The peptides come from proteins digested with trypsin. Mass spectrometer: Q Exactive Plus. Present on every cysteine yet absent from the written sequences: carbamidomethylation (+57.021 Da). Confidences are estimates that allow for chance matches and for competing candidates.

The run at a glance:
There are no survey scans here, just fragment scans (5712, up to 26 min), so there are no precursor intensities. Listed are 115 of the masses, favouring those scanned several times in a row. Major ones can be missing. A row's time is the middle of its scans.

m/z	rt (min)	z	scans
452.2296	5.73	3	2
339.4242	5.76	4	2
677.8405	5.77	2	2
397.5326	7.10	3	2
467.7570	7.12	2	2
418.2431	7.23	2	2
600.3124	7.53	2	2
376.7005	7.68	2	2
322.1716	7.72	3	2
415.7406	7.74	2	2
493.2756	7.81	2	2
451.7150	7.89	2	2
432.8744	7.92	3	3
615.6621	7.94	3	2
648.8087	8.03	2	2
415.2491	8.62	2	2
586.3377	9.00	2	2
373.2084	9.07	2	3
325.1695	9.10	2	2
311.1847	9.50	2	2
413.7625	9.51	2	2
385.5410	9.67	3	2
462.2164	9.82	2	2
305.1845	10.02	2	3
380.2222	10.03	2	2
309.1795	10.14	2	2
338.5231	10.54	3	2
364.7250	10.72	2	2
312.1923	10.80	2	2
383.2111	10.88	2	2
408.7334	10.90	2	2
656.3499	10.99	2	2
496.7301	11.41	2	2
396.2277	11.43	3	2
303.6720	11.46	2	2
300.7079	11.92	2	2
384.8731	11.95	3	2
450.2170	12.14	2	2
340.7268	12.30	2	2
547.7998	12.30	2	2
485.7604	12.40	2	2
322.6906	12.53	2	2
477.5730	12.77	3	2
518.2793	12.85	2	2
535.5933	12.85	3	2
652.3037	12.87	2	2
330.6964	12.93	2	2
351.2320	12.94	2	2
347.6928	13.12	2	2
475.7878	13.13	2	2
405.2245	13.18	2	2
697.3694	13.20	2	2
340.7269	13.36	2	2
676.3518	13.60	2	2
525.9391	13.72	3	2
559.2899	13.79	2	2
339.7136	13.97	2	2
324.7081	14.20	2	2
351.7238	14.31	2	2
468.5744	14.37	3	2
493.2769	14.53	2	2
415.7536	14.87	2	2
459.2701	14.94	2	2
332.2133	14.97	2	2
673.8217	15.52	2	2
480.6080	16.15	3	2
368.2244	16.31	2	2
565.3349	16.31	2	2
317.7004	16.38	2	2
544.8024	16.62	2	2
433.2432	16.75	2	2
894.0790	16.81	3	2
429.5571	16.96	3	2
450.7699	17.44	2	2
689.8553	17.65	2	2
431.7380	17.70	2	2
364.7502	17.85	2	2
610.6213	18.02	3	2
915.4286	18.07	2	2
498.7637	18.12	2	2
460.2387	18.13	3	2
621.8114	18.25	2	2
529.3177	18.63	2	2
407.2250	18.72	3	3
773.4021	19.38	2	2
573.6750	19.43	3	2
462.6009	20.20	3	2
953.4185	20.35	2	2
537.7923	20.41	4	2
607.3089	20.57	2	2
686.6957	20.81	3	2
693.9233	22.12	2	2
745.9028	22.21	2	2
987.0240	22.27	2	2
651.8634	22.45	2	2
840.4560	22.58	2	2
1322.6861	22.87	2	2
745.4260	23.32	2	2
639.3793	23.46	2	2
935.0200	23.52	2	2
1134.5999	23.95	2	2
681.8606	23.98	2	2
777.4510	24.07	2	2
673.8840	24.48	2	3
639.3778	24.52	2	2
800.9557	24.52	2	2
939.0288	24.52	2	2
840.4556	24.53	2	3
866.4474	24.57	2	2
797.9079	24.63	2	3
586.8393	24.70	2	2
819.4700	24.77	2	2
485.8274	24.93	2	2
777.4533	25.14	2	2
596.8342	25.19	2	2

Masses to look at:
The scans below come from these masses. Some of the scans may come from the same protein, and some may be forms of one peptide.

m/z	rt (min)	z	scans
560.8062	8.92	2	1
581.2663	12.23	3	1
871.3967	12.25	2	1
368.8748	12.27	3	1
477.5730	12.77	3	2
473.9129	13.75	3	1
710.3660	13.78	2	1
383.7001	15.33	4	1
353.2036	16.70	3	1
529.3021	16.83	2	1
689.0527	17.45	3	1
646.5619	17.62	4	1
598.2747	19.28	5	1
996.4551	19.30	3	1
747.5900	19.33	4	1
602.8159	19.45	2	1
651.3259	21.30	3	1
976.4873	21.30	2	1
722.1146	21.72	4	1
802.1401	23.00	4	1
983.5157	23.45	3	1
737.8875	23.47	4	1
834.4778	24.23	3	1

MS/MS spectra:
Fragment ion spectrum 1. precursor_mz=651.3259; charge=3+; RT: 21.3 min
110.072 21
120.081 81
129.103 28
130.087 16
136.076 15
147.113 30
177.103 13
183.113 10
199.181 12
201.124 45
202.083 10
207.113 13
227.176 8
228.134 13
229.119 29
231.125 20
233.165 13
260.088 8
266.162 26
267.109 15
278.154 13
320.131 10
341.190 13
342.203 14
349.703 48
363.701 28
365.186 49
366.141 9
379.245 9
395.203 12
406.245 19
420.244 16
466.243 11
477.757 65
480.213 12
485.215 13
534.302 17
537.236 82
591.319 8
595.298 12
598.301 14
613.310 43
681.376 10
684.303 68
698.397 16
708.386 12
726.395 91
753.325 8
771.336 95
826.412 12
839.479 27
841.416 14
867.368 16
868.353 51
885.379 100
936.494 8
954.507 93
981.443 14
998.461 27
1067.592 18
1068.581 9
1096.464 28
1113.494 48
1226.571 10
Ranking:
- KHEAFLLDLNSFGDSMK	99%
Labelled peaks:
110.072 → imm(H)
120.081 → imm(F)
129.103 → y1-H2O
130.087 → y1-NH3
147.113 → y1
199.181 → LL-CO internal
201.124 → LD-CO internal
202.083 → NS internal
227.176 → LL internal
228.134 → LN internal
229.119 → LD internal
260.088 → GDS internal
266.162 → b2
267.109 → HE internal
278.154 → y2
342.203 → LLD internal
363.701 → b6 2+
365.186 → y3
395.203 → b3
420.244 → b7 2+
466.243 → b4
477.757 → b8 2+
480.213 → y4
485.215 → HEAF internal
534.302 → b9 2+
537.236 → y5
591.319 → b10 2+
595.298 → b5-H2O
613.310 → b5
684.303 → y6
698.397 → a6
708.386 → b6-H2O
726.395 → b6
753.325 → y7-H2O
771.336 → y7
839.479 → b7
867.368 → y8-H2O
868.353 → y8-NH3
885.379 → y8
936.494 → b8-H2O
954.507 → b8
981.443 → y9-NH3
998.461 → y9
1067.592 → b9
1096.464 → y10-NH3
1113.494 → y10
1226.571 → y11

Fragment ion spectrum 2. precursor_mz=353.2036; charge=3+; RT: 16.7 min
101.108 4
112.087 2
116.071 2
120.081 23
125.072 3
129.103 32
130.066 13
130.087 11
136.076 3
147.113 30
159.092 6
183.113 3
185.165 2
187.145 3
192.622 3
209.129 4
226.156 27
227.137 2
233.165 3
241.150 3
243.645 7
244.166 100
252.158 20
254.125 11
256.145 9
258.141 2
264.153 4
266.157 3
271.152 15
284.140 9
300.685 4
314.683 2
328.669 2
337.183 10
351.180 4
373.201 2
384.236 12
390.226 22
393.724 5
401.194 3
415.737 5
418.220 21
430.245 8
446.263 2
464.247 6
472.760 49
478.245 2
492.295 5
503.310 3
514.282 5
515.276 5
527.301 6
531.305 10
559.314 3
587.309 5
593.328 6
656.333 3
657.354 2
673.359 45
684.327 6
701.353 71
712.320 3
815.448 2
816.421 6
Ranking:
- INRFPWPK	99%
Labelled peaks:
101.108 → imm(K)
112.087 → imm(R-NH3)
120.081 → imm(F)
129.103 → y1-H2O
130.087 → y1-NH3
147.113 → y1
159.092 → imm(W)
192.622 → b3 2+
226.156 → y2-H2O
227.137 → y2-NH3
244.166 → y2
256.145 → PW-CO internal
264.153 → y4 2+
266.157 → b4 2+
271.152 → NR internal
284.140 → PW internal
314.683 → b5 2+
384.236 → b3
415.737 → y6 2+
418.220 → NRF internal
430.245 → y3
464.247 → y7-NH3 2+
472.760 → y7 2+
503.310 → a4
514.282 → b4-NH3
515.276 → NRFP internal
527.301 → y4
531.305 → b4
587.309 → RFPW internal

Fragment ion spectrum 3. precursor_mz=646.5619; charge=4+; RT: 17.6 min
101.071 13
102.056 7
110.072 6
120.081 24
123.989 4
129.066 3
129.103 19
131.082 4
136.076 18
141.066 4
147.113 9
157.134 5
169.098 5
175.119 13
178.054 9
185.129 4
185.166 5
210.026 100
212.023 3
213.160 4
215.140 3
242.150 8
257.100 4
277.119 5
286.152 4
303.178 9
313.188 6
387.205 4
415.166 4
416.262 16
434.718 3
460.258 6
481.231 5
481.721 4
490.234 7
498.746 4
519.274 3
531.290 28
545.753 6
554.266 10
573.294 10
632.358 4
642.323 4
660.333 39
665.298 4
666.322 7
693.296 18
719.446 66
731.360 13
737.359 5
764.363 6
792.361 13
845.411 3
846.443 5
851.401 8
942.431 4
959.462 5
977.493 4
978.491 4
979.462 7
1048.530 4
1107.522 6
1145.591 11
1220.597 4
Ranking:
- GTQLHEANQQLQFENNAEDLQR	99%
Labelled peaks:
101.071 → imm(Q)
102.056 → imm(E)
110.072 → imm(H)
120.081 → imm(F)
131.082 → a2
141.066 → b2-H2O
175.119 → y1
286.152 → y2-NH3
303.178 → y2
416.262 → y3
481.231 → b9-H2O 2+
481.721 → b9-NH3 2+
490.234 → b9 2+
519.274 → b5-H2O
531.290 → y4
545.753 → b10-NH3 2+
554.266 → b10 2+
642.323 → y5-H2O
660.333 → y5
666.322 → b6
737.359 → b7
845.411 → y7
851.401 → b8
942.431 → y8-NH3
959.462 → y8
979.462 → b9
1107.522 → b10
1220.597 → b11

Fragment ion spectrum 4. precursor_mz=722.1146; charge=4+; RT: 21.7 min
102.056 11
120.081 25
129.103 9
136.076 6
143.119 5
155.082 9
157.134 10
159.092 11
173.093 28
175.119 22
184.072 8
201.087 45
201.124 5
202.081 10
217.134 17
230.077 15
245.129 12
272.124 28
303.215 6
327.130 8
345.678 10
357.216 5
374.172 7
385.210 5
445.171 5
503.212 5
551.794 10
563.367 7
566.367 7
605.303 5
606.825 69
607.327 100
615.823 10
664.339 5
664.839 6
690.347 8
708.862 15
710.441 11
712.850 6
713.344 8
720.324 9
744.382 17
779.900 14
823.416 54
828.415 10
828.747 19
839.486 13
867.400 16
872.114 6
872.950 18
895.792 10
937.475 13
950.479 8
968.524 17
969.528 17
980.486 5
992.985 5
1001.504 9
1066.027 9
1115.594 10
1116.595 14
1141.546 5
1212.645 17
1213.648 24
Ranking:
- AEAIQNKEQEVSAAWQALLDACAGRR	99%
Labelled peaks:
102.056 → imm(E)
159.092 → imm(W)
173.093 → a2
175.119 → y1
201.087 → b2
272.124 → b3
345.678 → y6 2+
357.216 → a4
385.210 → b4
551.794 → y10 2+
615.823 → y11 2+
690.347 → y6
708.862 → y12 2+
744.382 → y13 2+
779.900 → y14 2+
823.416 → y15 2+
872.114 → y23 3+
872.950 → y16 2+
895.792 → y24 3+
937.475 → y17 2+
992.985 → y18-NH3 2+
1001.504 → y18 2+
1066.027 → y19 2+
1141.546 → b10

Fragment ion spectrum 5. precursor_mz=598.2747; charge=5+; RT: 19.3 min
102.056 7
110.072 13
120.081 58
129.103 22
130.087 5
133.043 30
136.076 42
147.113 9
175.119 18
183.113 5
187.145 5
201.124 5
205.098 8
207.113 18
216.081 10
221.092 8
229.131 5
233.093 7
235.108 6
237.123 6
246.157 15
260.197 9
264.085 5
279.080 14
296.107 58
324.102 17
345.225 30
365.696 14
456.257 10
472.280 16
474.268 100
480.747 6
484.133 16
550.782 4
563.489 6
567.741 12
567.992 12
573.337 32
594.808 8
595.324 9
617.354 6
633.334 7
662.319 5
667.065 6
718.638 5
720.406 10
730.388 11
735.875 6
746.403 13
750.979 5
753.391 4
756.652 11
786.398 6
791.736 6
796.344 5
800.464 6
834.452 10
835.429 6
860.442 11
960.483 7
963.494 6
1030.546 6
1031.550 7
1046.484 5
Ranking:
- CYCMTDDKVDKTLEQHENFVEVAR	99%
Labelled peaks:
102.056 → imm(E)
110.072 → imm(H)
120.081 → imm(F)
133.043 → a1
136.076 → imm(Y)
175.119 → y1
229.131 → y2-NH3
246.157 → y2
296.107 → a2
324.102 → b2
345.225 → y3
456.257 → y4-H2O
472.280 → KTLE internal
474.268 → y4
484.133 → b3
550.782 → y9 2+
573.337 → y5
718.638 → b17 3+
720.406 → y6
735.875 → y12 2+
756.652 → b18 3+
786.398 → y13 2+
791.736 → y20 3+
834.452 → y7
963.494 → y8

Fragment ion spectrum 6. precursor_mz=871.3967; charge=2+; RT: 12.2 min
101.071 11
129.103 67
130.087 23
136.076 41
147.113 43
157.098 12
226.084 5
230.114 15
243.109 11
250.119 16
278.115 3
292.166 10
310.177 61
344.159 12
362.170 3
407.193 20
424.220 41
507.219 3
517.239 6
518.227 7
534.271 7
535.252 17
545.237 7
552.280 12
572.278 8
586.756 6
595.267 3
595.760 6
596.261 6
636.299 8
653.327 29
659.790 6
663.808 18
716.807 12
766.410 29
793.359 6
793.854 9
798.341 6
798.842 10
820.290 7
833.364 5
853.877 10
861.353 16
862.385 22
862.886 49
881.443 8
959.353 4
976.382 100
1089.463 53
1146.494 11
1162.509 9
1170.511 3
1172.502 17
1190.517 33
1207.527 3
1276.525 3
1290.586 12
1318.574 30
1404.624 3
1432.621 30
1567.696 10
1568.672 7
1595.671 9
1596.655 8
Ranking:
- GVGSDRCEDITQNYK	99%
Labelled peaks:
101.071 → imm(Q)
129.103 → a2
130.087 → y1-NH3
136.076 → imm(Y)
147.113 → y1
157.098 → b2
230.114 → TQ internal
243.109 → QN internal
250.119 → NY-CO internal
278.115 → NY internal
292.166 → y2-H2O
310.177 → y2
344.159 → TQN internal
407.193 → y3-NH3
424.220 → y3
507.219 → TQNY internal
534.271 → y4-H2O
535.252 → y4-NH3
545.237 → b10 2+
552.280 → y4
572.278 → b6
586.756 → b11-H2O 2+
595.760 → b11 2+
596.261 → b11 2+ iso1
636.299 → y5-NH3
653.327 → y5
659.790 → b12 2+
663.808 → y10 2+
716.807 → b13 2+
766.410 → y6
793.359 → y13 2+
793.854 → y13 2+ iso1
798.341 → b14 2+
798.842 → b14 2+ iso1
833.364 → a8
861.353 → b8
862.385 → prec-H2O 2+
862.886 → prec-NH3 2+
881.443 → y7
959.353 → b9-NH3
976.382 → b9
1089.463 → b10
1170.511 → y9
1172.502 → b11-H2O
1190.517 → b11
1318.574 → b12
1404.624 → a13
1432.621 → b13
1567.696 → y13-H2O
1568.672 → y13-NH3
1595.671 → b14

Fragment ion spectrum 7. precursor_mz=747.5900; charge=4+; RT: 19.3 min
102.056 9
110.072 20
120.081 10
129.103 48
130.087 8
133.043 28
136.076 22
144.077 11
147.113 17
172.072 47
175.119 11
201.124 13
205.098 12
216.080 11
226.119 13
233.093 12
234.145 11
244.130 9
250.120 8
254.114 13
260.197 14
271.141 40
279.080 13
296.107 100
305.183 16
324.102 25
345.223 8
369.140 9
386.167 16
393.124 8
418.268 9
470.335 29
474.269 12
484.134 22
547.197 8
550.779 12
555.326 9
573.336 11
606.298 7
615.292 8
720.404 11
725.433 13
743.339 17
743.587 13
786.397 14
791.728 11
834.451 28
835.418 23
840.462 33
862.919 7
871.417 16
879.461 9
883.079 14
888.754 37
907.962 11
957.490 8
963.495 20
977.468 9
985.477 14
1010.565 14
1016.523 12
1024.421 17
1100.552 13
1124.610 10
The same neutral mass as scan 5, at another charge and at about the same time. The peaks in common include that scan's y4, y5, y6, y7, y8, y9 2+, y13 2+ and y20 3+.
Ranking:
- CYCMTDDKVDKTLEQHENFVEVAR	99%
Labelled peaks:
102.056 → imm(E)
110.072 → imm(H)
120.081 → imm(F)
133.043 → a1
136.076 → imm(Y)
175.119 → y1
244.130 → DK internal
296.107 → a2
324.102 → b2
345.223 → y3
474.269 → y4
484.134 → b3
550.779 → y9 2+
555.326 → y5-H2O
573.336 → y5
606.298 → y10-NH3 2+
720.404 → y6
743.339 → prec-NH3 4+
743.587 → prec-NH3 4+ iso1
786.397 → y13 2+
791.728 → y20 3+
834.451 → y7
835.418 → y21 3+
888.754 → y22 3+
907.962 → y15 2+
957.490 → y16 2+
963.495 → y8
1100.552 → y9
Probable co-eluting peptide: NGVDINTCNQNGLNGLHLASK (3+), giving y1 147.113, b2 172.072, y2 234.145, b3 271.141, y3 305.183, b4 386.167, y4 418.268, y7 725.433

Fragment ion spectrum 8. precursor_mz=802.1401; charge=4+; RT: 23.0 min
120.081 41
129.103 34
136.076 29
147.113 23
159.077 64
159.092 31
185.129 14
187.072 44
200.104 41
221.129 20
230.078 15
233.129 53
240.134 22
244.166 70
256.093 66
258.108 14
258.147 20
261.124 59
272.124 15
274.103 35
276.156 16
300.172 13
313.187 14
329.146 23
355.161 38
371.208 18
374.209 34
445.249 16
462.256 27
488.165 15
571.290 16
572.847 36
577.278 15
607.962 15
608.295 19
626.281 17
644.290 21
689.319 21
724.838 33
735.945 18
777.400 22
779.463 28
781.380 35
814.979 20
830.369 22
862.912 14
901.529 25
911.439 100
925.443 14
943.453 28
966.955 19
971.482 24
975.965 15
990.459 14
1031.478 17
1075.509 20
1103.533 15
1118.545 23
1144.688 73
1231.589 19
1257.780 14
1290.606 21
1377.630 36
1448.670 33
Ranking:
- DASVAEAWLIAQEPYLASGDFGHTVDSVEK	99%
Labelled peaks:
120.081 → imm(F)
129.103 → y1-H2O
136.076 → imm(Y)
147.113 → y1
159.077 → a2
159.092 → imm(W)
185.129 → IA internal
187.072 → b2
200.104 → AQ internal
233.129 → PY-CO internal
256.093 → b3-H2O
258.108 → QE internal
258.147 → y2-H2O
261.124 → PY internal
272.124 → AEA internal
274.103 → b3
276.156 → y2
300.172 → WL internal
313.187 → IAQ internal
329.146 → AQE internal
355.161 → b4-H2O
371.208 → AWL internal
374.209 → PYL internal
445.249 → PYLA internal
462.256 → y4
607.962 → y17 3+
608.295 → y17 3+ iso1
626.281 → b7-H2O
644.290 → b7
689.319 → y13 2+
724.838 → y14 2+
777.400 → y7
781.380 → y15 2+
830.369 → b8
862.912 → y16 2+
911.439 → y17 2+
925.443 → b9-H2O
943.453 → b9
966.955 → y18-H2O 2+
971.482 → y9
975.965 → y18 2+
1031.478 → y19-NH3 2+
1075.509 → y20 2+
1118.545 → y10
1290.606 → y12
1377.630 → y13
1448.670 → y14

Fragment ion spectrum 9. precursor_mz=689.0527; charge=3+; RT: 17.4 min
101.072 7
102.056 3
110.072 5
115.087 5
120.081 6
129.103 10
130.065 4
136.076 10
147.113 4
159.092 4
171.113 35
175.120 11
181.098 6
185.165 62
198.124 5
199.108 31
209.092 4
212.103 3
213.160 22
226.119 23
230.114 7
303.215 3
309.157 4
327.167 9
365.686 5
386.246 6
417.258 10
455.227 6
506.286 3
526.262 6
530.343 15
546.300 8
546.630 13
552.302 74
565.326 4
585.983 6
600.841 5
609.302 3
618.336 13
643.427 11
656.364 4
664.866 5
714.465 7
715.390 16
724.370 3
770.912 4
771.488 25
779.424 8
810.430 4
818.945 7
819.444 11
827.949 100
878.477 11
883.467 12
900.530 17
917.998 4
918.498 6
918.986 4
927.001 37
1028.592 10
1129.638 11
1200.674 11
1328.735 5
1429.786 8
Ranking:
- VLPTPQTQATQEGALLNKR	99%
Labelled peaks:
101.072 → imm(Q)
102.056 → imm(E)
171.113 → PT-CO internal
175.120 → y1
181.098 → PT-H2O internal
185.165 → a2
198.124 → PQ-CO internal
199.108 → PT internal
212.103 → QT-H2O internal
213.160 → b2
226.119 → PQ internal
230.114 → QT internal
303.215 → y2
309.157 → TPQ-H2O internal
327.167 → TPQ internal
386.246 → y7 2+
417.258 → y3
455.227 → PQTQ internal
506.286 → y9-NH3 2+
526.262 → PQTQA internal
530.343 → y4
565.326 → y10 2+
585.983 → y16 3+
600.841 → y11 2+
618.336 → y17 3+
643.427 → y5
664.866 → y12 2+
714.465 → y6
715.390 → y13 2+
770.912 → y14-NH3 2+
771.488 → y7
779.424 → y14 2+
818.945 → y15-H2O 2+
819.444 → y15-NH3 2+
827.949 → y15 2+
878.477 → y16 2+
900.530 → y8
917.998 → y17-H2O 2+
918.498 → y17-H2O 2+ iso1
927.001 → y17 2+
1028.592 → y9
1129.638 → y10
1200.674 → y11
1328.735 → y12
1429.786 → y13

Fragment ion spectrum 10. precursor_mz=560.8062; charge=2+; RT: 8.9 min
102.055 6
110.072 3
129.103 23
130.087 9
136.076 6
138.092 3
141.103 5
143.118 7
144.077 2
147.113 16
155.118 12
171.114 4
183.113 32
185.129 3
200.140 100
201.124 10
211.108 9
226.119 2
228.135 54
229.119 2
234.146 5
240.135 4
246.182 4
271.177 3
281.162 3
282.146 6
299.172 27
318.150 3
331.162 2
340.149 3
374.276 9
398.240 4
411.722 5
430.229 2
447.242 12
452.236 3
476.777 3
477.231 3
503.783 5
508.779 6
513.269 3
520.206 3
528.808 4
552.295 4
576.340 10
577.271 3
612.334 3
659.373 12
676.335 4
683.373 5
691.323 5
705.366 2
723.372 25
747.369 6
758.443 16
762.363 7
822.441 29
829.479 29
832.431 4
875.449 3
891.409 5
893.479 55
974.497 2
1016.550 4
Ranking:
- NLAVM(+15.99)SDKVK	99%
Labelled peaks:
129.103 → y1-H2O
130.087 → y1-NH3
143.118 → AV-CO internal
147.113 → y1
171.114 → AV internal
185.129 → LA internal
200.140 → a2
211.108 → b2-NH3
228.135 → b2
246.182 → y2
271.177 → a3
281.162 → b3-H2O
282.146 → b3-NH3
299.172 → b3
318.150 → AVM(+15.99) internal
331.162 → SDK internal
374.276 → y3
398.240 → b4
411.722 → y7 2+
430.229 → SDKV internal
447.242 → y8 2+
503.783 → y9 2+
528.808 → prec-CH4SO 2+
552.295 → prec-NH3 2+
576.340 → y5
659.373 → y6-CH4SO
705.366 → y6-H2O
723.372 → y6
758.443 → y7-CH4SO
822.441 → y7
829.479 → y8-CH4SO
893.479 → y8
974.497 → b9

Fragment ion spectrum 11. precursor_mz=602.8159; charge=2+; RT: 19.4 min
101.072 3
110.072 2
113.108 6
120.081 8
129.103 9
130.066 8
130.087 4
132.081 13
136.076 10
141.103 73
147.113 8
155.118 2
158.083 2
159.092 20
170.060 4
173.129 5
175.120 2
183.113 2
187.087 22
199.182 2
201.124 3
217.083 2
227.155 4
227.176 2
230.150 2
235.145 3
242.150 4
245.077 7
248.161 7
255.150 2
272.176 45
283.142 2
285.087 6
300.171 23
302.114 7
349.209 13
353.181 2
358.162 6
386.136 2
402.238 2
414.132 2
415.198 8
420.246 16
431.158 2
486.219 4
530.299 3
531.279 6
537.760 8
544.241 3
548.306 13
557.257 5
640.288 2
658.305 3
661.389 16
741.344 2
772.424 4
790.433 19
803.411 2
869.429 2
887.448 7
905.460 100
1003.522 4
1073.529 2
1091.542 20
Ranking:
- LWDELQATTK	99%
Labelled peaks:
101.072 → imm(Q)
129.103 → y1-H2O
130.087 → y1-NH3
147.113 → y1
159.092 → imm(W)
217.083 → DE-CO internal
230.150 → y2-H2O
242.150 → LQ internal
245.077 → DE internal
248.161 → y2
272.176 → a2
300.171 → b2
302.114 → WD internal
349.209 → y3
358.162 → DEL internal
402.238 → y4-H2O
415.198 → b3
420.246 → y4
431.158 → WDE internal
486.219 → DELQ internal
530.299 → y5-H2O
531.279 → y5-NH3
537.760 → y9-NH3 2+
544.241 → b4
548.306 → y5
661.389 → y6
772.424 → y7-H2O
790.433 → y7
887.448 → y8-H2O
905.460 → y8
1073.529 → y9-H2O
1091.542 → y9

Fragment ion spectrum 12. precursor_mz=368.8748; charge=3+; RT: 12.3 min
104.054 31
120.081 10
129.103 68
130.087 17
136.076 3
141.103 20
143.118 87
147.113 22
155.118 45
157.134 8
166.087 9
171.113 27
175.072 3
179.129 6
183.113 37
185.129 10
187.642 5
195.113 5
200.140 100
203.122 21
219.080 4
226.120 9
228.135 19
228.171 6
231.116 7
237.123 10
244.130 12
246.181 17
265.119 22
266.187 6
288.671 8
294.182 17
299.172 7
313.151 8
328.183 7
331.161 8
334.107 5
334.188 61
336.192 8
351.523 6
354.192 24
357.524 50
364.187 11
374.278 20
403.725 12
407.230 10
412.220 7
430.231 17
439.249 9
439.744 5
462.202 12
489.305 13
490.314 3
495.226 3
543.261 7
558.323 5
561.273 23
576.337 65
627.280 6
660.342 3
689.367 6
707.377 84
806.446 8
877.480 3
Relative to scan 10, the neutral mass is about 16.00 Da lighter. Recurring here: scan 10's b2, b3, y1, y2, y3 and y5. Shifted by that mass, divided by the ion's charge: scan 10's y6 to 707.377, y7 to 806.446, y7 2+ to 403.725, y8 to 877.480, y8 2+ to 439.249.
Ranking:
- NLAVMSDKVK	99%
Labelled peaks:
104.054 → imm(M)
129.103 → y1-H2O
130.087 → y1-NH3
143.118 → AV-CO internal
147.113 → y1
157.134 → LA-CO internal
171.113 → AV internal
179.129 → y3-NH3 2+
185.129 → LA internal
187.642 → y3 2+
200.140 → a2
203.122 → VM-CO internal
219.080 → MS internal
228.135 → b2
228.171 → y2-H2O
231.116 → VM internal
244.130 → DK internal
246.181 → y2
288.671 → y5 2+
299.172 → b3
313.151 → SDK-H2O internal
331.161 → SDK internal
334.107 → MSD internal
354.192 → y6 2+
374.278 → y3
403.725 → y7 2+
430.231 → SDKV internal
439.249 → y8 2+
462.202 → MSDK internal
489.305 → y4
558.323 → y5-H2O
576.337 → y5
689.367 → y6-H2O
707.377 → y6
806.446 → y7
877.480 → y8

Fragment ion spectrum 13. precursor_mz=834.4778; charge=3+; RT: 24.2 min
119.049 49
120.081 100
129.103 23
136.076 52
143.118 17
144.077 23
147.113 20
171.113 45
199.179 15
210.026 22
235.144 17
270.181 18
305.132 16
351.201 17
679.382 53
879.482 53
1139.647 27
Ranking:
- AVVAEFLATTLFVFISIGSALGFK	90%
Labelled peaks:
120.081 → imm(F)
129.103 → y1-H2O
143.118 → a2
147.113 → y1
171.113 → b2
270.181 → b3
351.201 → y3
679.382 → y7
1139.647 → y11

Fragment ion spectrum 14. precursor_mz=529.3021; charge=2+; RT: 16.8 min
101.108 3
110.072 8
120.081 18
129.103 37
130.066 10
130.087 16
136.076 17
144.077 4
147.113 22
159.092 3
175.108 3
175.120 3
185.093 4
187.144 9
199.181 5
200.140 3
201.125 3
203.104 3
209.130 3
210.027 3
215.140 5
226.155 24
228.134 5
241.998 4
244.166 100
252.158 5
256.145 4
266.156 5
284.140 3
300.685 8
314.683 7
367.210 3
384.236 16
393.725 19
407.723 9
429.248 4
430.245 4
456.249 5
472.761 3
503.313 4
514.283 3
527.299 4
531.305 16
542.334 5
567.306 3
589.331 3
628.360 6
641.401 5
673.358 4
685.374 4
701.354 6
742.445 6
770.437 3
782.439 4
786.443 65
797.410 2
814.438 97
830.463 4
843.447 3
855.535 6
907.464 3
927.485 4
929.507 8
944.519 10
The same neutral mass as scan 2, at another charge and at about the same time. Shared peaks include that scan's b4, b4 2+, b5 2+, y1, y2, y3, y4 and y7 2+.
Ranking:
- INRFPWPK	99%
Labelled peaks:
101.108 → imm(K)
120.081 → imm(F)
129.103 → y1-H2O
130.087 → y1-NH3
147.113 → y1
159.092 → imm(W)
200.140 → a2
226.155 → y2-H2O
228.134 → b2
244.166 → y2
256.145 → PW-CO internal
266.156 → b4 2+
284.140 → PW internal
314.683 → b5 2+
367.210 → b3-NH3
384.236 → b3
407.723 → b6 2+
430.245 → y3
456.249 → b7 2+
472.761 → y7 2+
503.313 → a4
514.283 → b4-NH3
527.299 → y4
531.305 → b4
628.360 → b5
786.443 → a6
797.410 → b6-NH3
814.438 → b6
830.463 → y6
927.485 → y7-NH3
944.519 → y7

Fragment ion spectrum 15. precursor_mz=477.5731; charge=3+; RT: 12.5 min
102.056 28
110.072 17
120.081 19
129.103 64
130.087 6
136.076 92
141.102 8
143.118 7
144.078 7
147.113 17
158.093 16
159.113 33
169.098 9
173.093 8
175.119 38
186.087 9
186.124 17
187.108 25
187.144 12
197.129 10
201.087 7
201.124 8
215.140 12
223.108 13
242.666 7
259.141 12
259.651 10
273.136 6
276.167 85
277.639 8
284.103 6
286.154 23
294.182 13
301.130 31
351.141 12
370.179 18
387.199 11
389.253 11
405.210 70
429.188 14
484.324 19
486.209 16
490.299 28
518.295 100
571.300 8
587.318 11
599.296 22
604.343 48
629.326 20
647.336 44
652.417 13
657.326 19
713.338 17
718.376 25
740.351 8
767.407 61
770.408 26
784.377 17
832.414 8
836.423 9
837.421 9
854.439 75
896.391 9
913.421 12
Ranking:
- YHQGINAEIETR	99%
Labelled peaks:
102.056 → imm(E)
110.072 → imm(H)
136.076 → imm(Y)
158.093 → y1-NH3
173.093 → AE-CO internal
175.119 → y1
186.087 → QG internal
201.087 → AE internal
259.141 → y2-NH3
259.651 → y4 2+
273.136 → a2
276.167 → y2
301.130 → b2
387.199 → y3-H2O
405.210 → y3
429.188 → b3
486.209 → b4
518.295 → y4
571.300 → a5
599.296 → b5
629.326 → y5-H2O
647.336 → y5
713.338 → b6
718.376 → y6
784.377 → b7
832.414 → y7
896.391 → b8-NH3
913.421 → b8

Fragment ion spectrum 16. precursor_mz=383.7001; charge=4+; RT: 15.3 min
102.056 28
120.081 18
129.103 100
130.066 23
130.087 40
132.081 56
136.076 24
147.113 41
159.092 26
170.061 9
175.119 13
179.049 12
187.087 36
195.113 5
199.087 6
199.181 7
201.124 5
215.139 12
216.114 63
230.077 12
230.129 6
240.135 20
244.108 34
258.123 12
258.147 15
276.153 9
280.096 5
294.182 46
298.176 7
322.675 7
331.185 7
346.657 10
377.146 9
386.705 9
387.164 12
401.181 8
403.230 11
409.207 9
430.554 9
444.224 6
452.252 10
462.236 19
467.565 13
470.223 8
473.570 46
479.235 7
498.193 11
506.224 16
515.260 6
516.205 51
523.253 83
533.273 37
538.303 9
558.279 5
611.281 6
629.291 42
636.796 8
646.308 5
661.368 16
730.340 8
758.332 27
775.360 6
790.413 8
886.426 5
Ranking:
- LERDDLEKAWEK	99%
Labelled peaks:
102.056 → imm(E)
129.103 → y1-H2O
130.087 → y1-NH3
147.113 → y1
159.092 → imm(W)
215.139 → a2
258.147 → y2-H2O
276.153 → y2
322.675 → y5-NH3 2+
331.185 → y5 2+
386.705 → y6-H2O 2+
387.164 → RDD internal
401.181 → ERD internal
430.554 → y10 3+
444.224 → y3-H2O
452.252 → y7 2+
462.236 → y3
473.570 → y11 3+
515.260 → y4-H2O
516.205 → ERDD internal
533.273 → y4
558.279 → y9-H2O 2+
611.281 → b5-H2O
629.291 → b5
661.368 → y5
790.413 → y6

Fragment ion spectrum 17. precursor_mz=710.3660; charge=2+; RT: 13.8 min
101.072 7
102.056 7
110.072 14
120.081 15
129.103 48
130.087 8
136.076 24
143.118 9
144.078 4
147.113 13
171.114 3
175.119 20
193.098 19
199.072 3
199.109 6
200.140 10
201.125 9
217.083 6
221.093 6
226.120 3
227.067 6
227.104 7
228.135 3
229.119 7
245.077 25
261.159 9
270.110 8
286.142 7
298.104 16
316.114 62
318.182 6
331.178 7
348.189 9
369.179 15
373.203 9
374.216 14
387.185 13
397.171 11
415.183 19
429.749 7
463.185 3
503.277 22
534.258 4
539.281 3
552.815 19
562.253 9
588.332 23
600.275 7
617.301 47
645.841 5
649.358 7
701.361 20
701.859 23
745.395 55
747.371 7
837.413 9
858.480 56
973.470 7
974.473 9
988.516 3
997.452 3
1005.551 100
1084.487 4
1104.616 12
Ranking:
- EDAVFLKNEAQR	99%
Labelled peaks:
101.072 → imm(Q)
102.056 → a1
120.081 → imm(F)
143.118 → AV-CO internal
171.114 → AV internal
175.119 → y1
217.083 → a2
227.067 → b2-H2O
245.077 → b2
261.159 → FL internal
286.142 → DAV internal
298.104 → b3-H2O
316.114 → b3
318.182 → AVF internal
373.203 → y6 2+
374.216 → y3
387.185 → a4
397.171 → b4-H2O
415.183 → b4
429.749 → y7 2+
503.277 → y8 2+
534.258 → a5
552.815 → y9 2+
562.253 → b5
588.332 → y10 2+
600.275 → y5-NH3
617.301 → y5
645.841 → y11 2+
701.361 → prec-H2O 2+
701.859 → prec-NH3 2+
745.395 → y6
858.480 → y7
988.516 → y8-NH3
1005.551 → y8
1104.616 → y9

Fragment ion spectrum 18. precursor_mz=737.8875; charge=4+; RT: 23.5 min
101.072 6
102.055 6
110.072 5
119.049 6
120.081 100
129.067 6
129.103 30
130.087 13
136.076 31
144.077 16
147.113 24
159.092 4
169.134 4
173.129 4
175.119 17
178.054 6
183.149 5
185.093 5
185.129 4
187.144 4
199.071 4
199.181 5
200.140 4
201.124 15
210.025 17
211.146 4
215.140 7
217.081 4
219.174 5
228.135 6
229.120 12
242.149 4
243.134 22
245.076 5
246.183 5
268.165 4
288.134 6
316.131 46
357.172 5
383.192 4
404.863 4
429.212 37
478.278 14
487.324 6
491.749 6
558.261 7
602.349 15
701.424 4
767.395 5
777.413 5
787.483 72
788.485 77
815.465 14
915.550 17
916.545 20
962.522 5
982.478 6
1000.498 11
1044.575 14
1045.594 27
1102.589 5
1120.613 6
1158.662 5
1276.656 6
Ranking:
- EDALKDLNTLAEDLLSSGTFNVDQIVK	90%
Labelled peaks:
101.072 → imm(Q)
102.055 → a1
120.081 → imm(F)
129.103 → y1-H2O
130.087 → y1-NH3
147.113 → y1
217.081 → a2
245.076 → b2
246.183 → y2
487.324 → y4
491.749 → b9-H2O 2+
602.349 → y5
701.424 → y6
767.395 → b7-H2O
815.465 → y7
962.522 → y8
982.478 → b9-H2O
1000.498 → b9
1102.589 → y10-H2O
1120.613 → y10
1276.656 → y12-H2O

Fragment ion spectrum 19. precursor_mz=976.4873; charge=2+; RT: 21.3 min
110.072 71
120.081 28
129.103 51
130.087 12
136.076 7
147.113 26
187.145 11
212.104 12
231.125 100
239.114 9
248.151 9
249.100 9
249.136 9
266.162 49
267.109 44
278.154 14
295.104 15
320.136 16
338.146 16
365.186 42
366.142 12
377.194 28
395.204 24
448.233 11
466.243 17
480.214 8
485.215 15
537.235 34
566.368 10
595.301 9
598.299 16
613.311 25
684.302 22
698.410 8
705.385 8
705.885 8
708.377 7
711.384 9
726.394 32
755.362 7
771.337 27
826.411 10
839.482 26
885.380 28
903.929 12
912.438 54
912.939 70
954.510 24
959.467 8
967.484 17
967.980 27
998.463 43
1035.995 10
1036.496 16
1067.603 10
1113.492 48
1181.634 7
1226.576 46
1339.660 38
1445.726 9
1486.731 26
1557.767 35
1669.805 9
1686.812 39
Same neutral mass as scan 1, in a different charge state and at about the same time. The peaks in common include scan 1's y4, y5, y6, y7, y8, y9, y10 and y11.
Ranking:
- KHEAFLLDLNSFGDSMK	99%
Labelled peaks:
110.072 → imm(H)
120.081 → imm(F)
129.103 → y1-H2O
130.087 → y1-NH3
147.113 → y1
239.114 → HE-CO internal
248.151 → b2-H2O
249.100 → HE-H2O internal
249.136 → b2-NH3
266.162 → b2
267.109 → HE internal
278.154 → y2
320.136 → HEA-H2O internal
338.146 → HEA internal
365.186 → y3
377.194 → b3-H2O
395.204 → b3
448.233 → b4-H2O
466.243 → b4
480.214 → y4
485.215 → HEAF internal
537.235 → y5
595.301 → b5-H2O
613.311 → b5
684.302 → y6
708.377 → b12 2+
726.394 → b6
771.337 → y7
839.482 → b7
885.380 → y8
903.929 → y16-NH3 2+
912.438 → y16 2+
912.939 → y16 2+ iso1
954.510 → b8
967.484 → prec-H2O 2+
967.980 → prec-NH3 2+
998.463 → y9
1113.492 → y10
1181.634 → b10
1226.576 → y11
1339.660 → y12
1486.731 → y13
1557.767 → y14
1686.812 → y15

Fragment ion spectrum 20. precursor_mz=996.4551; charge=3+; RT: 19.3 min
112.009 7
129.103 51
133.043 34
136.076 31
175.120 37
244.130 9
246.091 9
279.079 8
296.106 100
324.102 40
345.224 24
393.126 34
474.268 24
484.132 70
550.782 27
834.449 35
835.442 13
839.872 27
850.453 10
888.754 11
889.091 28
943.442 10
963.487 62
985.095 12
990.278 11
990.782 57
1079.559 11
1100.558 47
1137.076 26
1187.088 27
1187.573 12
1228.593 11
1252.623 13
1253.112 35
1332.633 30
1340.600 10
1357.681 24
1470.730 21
The same neutral mass as scan 5, at another charge and at about the same time. The peaks in common include scan 5's b2, b3, y1, y3, y4, y7, y8 and y9 2+.
Ranking:
- CYCMTDDKVDKTLEQHENFVEVAR	99%
Labelled peaks:
133.043 → a1
136.076 → imm(Y)
175.120 → y1
244.130 → DK internal
296.106 → a2
324.102 → b2
345.224 → y3
393.126 → CMT internal
474.268 → y4
484.132 → b3
550.782 → y9 2+
834.449 → y7
850.453 → y14 2+
888.754 → y22 3+
889.091 → y22 3+ iso1
963.487 → y8
990.782 → prec-NH3 3+
1100.558 → y9
1187.088 → y20 2+
1228.593 → y10
1252.623 → y21 2+
1332.633 → y22 2+
1340.600 → y11-NH3
1470.730 → y12

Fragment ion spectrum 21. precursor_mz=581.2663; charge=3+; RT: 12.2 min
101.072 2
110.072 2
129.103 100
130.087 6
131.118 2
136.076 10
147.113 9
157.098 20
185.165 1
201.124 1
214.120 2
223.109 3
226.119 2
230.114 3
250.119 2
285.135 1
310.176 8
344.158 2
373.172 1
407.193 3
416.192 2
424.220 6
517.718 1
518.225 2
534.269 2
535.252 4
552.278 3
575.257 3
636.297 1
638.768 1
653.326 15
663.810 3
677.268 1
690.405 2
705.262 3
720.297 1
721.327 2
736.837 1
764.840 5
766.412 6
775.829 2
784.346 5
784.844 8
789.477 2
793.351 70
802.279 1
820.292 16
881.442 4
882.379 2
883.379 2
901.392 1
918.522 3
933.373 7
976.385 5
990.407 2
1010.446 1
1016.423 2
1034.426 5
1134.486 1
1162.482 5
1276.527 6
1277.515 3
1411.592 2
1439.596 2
The same neutral mass as scan 6, in a different charge state and at about the same time. Recurring here: that scan's y2, y3, y4, y5, y6, y7, y10 2+ and y13 2+.
Ranking:
- GVGSDRCEDITQNYK	99%
Labelled peaks:
101.072 → imm(Q)
129.103 → a2
130.087 → y1-NH3
136.076 → imm(Y)
147.113 → y1
157.098 → b2
214.120 → b3
230.114 → TQ internal
310.176 → y2
344.158 → TQN internal
407.193 → y3-NH3
416.192 → GSDR internal
424.220 → y3
534.269 → y4-H2O
535.252 → y4-NH3
552.278 → y4
575.257 → prec-H2O 3+
636.297 → y5-NH3
653.326 → y5
663.810 → y10 2+
721.327 → y11 2+
764.840 → y12 2+
766.412 → y6
784.346 → y13-H2O 2+
784.844 → y13-NH3 2+
793.351 → y13 2+
881.442 → y7
976.385 → b9

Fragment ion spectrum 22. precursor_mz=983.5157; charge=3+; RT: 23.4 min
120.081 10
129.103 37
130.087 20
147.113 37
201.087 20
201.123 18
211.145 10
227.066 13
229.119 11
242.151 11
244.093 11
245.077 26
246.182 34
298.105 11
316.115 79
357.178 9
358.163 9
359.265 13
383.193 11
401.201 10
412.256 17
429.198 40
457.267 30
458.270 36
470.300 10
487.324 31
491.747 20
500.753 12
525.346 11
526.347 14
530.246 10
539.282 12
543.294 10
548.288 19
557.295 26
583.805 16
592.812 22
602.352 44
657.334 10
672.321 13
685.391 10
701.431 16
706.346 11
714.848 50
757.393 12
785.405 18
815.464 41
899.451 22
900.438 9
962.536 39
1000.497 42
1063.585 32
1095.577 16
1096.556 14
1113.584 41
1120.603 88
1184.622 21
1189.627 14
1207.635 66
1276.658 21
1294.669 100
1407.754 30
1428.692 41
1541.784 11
The same neutral mass as scan 18, at another charge and at about the same time. The peaks in common include that scan's b9, y1, y2, y4, y5, y7, y8 and y10.
Ranking:
- EDALKDLNTLAEDLLSSGTFNVDQIVK	90%
Labelled peaks:
120.081 → imm(F)
129.103 → y1-H2O
130.087 → y1-NH3
147.113 → y1
201.087 → AE internal
201.123 → LS internal
227.066 → b2-H2O
229.119 → DL internal
242.151 → QI internal
244.093 → DQ internal
245.077 → b2
246.182 → y2
298.105 → b3-H2O
316.115 → b3
357.178 → DQI internal
358.163 → EDL internal
359.265 → y3
401.201 → a4
429.198 → b4
470.300 → y4-NH3
487.324 → y4
491.747 → b9-H2O 2+
500.753 → b9 2+
539.282 → b5-H2O
548.288 → b10-H2O 2+
557.295 → b5
583.805 → b11-H2O 2+
592.812 → b11 2+
602.352 → y5
657.334 → b12 2+
672.321 → b6
714.848 → b13 2+
785.405 → b7
815.464 → y7
899.451 → b8
962.536 → y8
1000.497 → b9
1063.585 → y9
1095.577 → b10-H2O
1096.556 → b10-NH3
1113.584 → b10
1120.603 → y10
1184.622 → b11
1189.627 → y11-H2O
1207.635 → y11
1276.658 → y12-H2O
1294.669 → y12
1407.754 → y13
1428.692 → b13
1541.784 → b14

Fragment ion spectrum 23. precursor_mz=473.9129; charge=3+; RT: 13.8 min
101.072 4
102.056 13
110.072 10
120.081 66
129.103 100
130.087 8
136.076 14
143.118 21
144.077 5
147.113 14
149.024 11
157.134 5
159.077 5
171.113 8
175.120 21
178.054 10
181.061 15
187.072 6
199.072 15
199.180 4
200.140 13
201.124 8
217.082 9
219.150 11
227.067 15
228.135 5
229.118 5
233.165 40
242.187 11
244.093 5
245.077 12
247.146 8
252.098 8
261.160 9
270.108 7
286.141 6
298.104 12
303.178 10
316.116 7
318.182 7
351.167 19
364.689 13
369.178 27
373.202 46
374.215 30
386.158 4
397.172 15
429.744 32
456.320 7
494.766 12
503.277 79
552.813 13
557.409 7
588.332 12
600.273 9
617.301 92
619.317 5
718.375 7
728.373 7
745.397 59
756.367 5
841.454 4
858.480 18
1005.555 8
Same neutral mass as scan 17, at another charge and at about the same time. Recurring here: that scan's y6, y6 2+, y7, y7 2+, y8, y8 2+, y9 2+ and y10 2+.
Ranking:
- EDAVFLKNEAQR	99%
Labelled peaks:
101.072 → imm(Q)
102.056 → a1
120.081 → imm(F)
143.118 → AV-CO internal
159.077 → DA-CO internal
171.113 → AV internal
175.120 → y1
187.072 → DA internal
217.082 → a2
219.150 → VF-CO internal
227.067 → b2-H2O
233.165 → FL-CO internal
242.187 → LK internal
244.093 → NE internal
245.077 → b2
247.146 → VF internal
261.160 → FL internal
286.141 → DAV internal
298.104 → b3-H2O
303.178 → y2
316.116 → b3
318.182 → AVF internal
364.689 → y6-NH3 2+
373.202 → y6 2+
374.215 → y3
397.172 → b4-H2O
429.744 → y7 2+
494.766 → y8-NH3 2+
503.277 → y8 2+
552.813 → y9 2+
588.332 → y10 2+
600.273 → y5-NH3
617.301 → y5
728.373 → y6-NH3
745.397 → y6
841.454 → y7-NH3
858.480 → y7
1005.555 → y8

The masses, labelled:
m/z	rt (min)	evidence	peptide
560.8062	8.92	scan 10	NLAVM(+15.99)SDKVK
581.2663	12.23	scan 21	GVGSDRCEDITQNYK
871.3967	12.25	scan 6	GVGSDRCEDITQNYK
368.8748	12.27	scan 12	NLAVMSDKVK
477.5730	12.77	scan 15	YHQGINAEIETR
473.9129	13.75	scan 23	EDAVFLKNEAQR
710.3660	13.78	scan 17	EDAVFLKNEAQR
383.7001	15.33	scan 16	LERDDLEKAWEK
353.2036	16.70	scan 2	INRFPWPK
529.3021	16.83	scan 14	INRFPWPK
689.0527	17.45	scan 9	VLPTPQTQATQEGALLNKR
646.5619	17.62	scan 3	GTQLHEANQQLQFENNAEDLQR
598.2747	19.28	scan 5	CYCMTDDKVDKTLEQHENFVEVAR
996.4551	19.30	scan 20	CYCMTDDKVDKTLEQHENFVEVAR
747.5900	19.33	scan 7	CYCMTDDKVDKTLEQHENFVEVAR
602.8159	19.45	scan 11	LWDELQATTK
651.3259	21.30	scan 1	KHEAFLLDLNSFGDSMK
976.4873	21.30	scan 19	KHEAFLLDLNSFGDSMK
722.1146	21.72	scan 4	AEAIQNKEQEVSAAWQALLDACAGRR
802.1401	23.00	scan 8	DASVAEAWLIAQEPYLASGDFGHTVDSVEK
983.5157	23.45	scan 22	EDALKDLNTLAEDLLSSGTFNVDQIVK
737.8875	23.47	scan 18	EDALKDLNTLAEDLLSSGTFNVDQIVK
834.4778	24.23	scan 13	AVVAEFLATTLFVFISIGSALGFK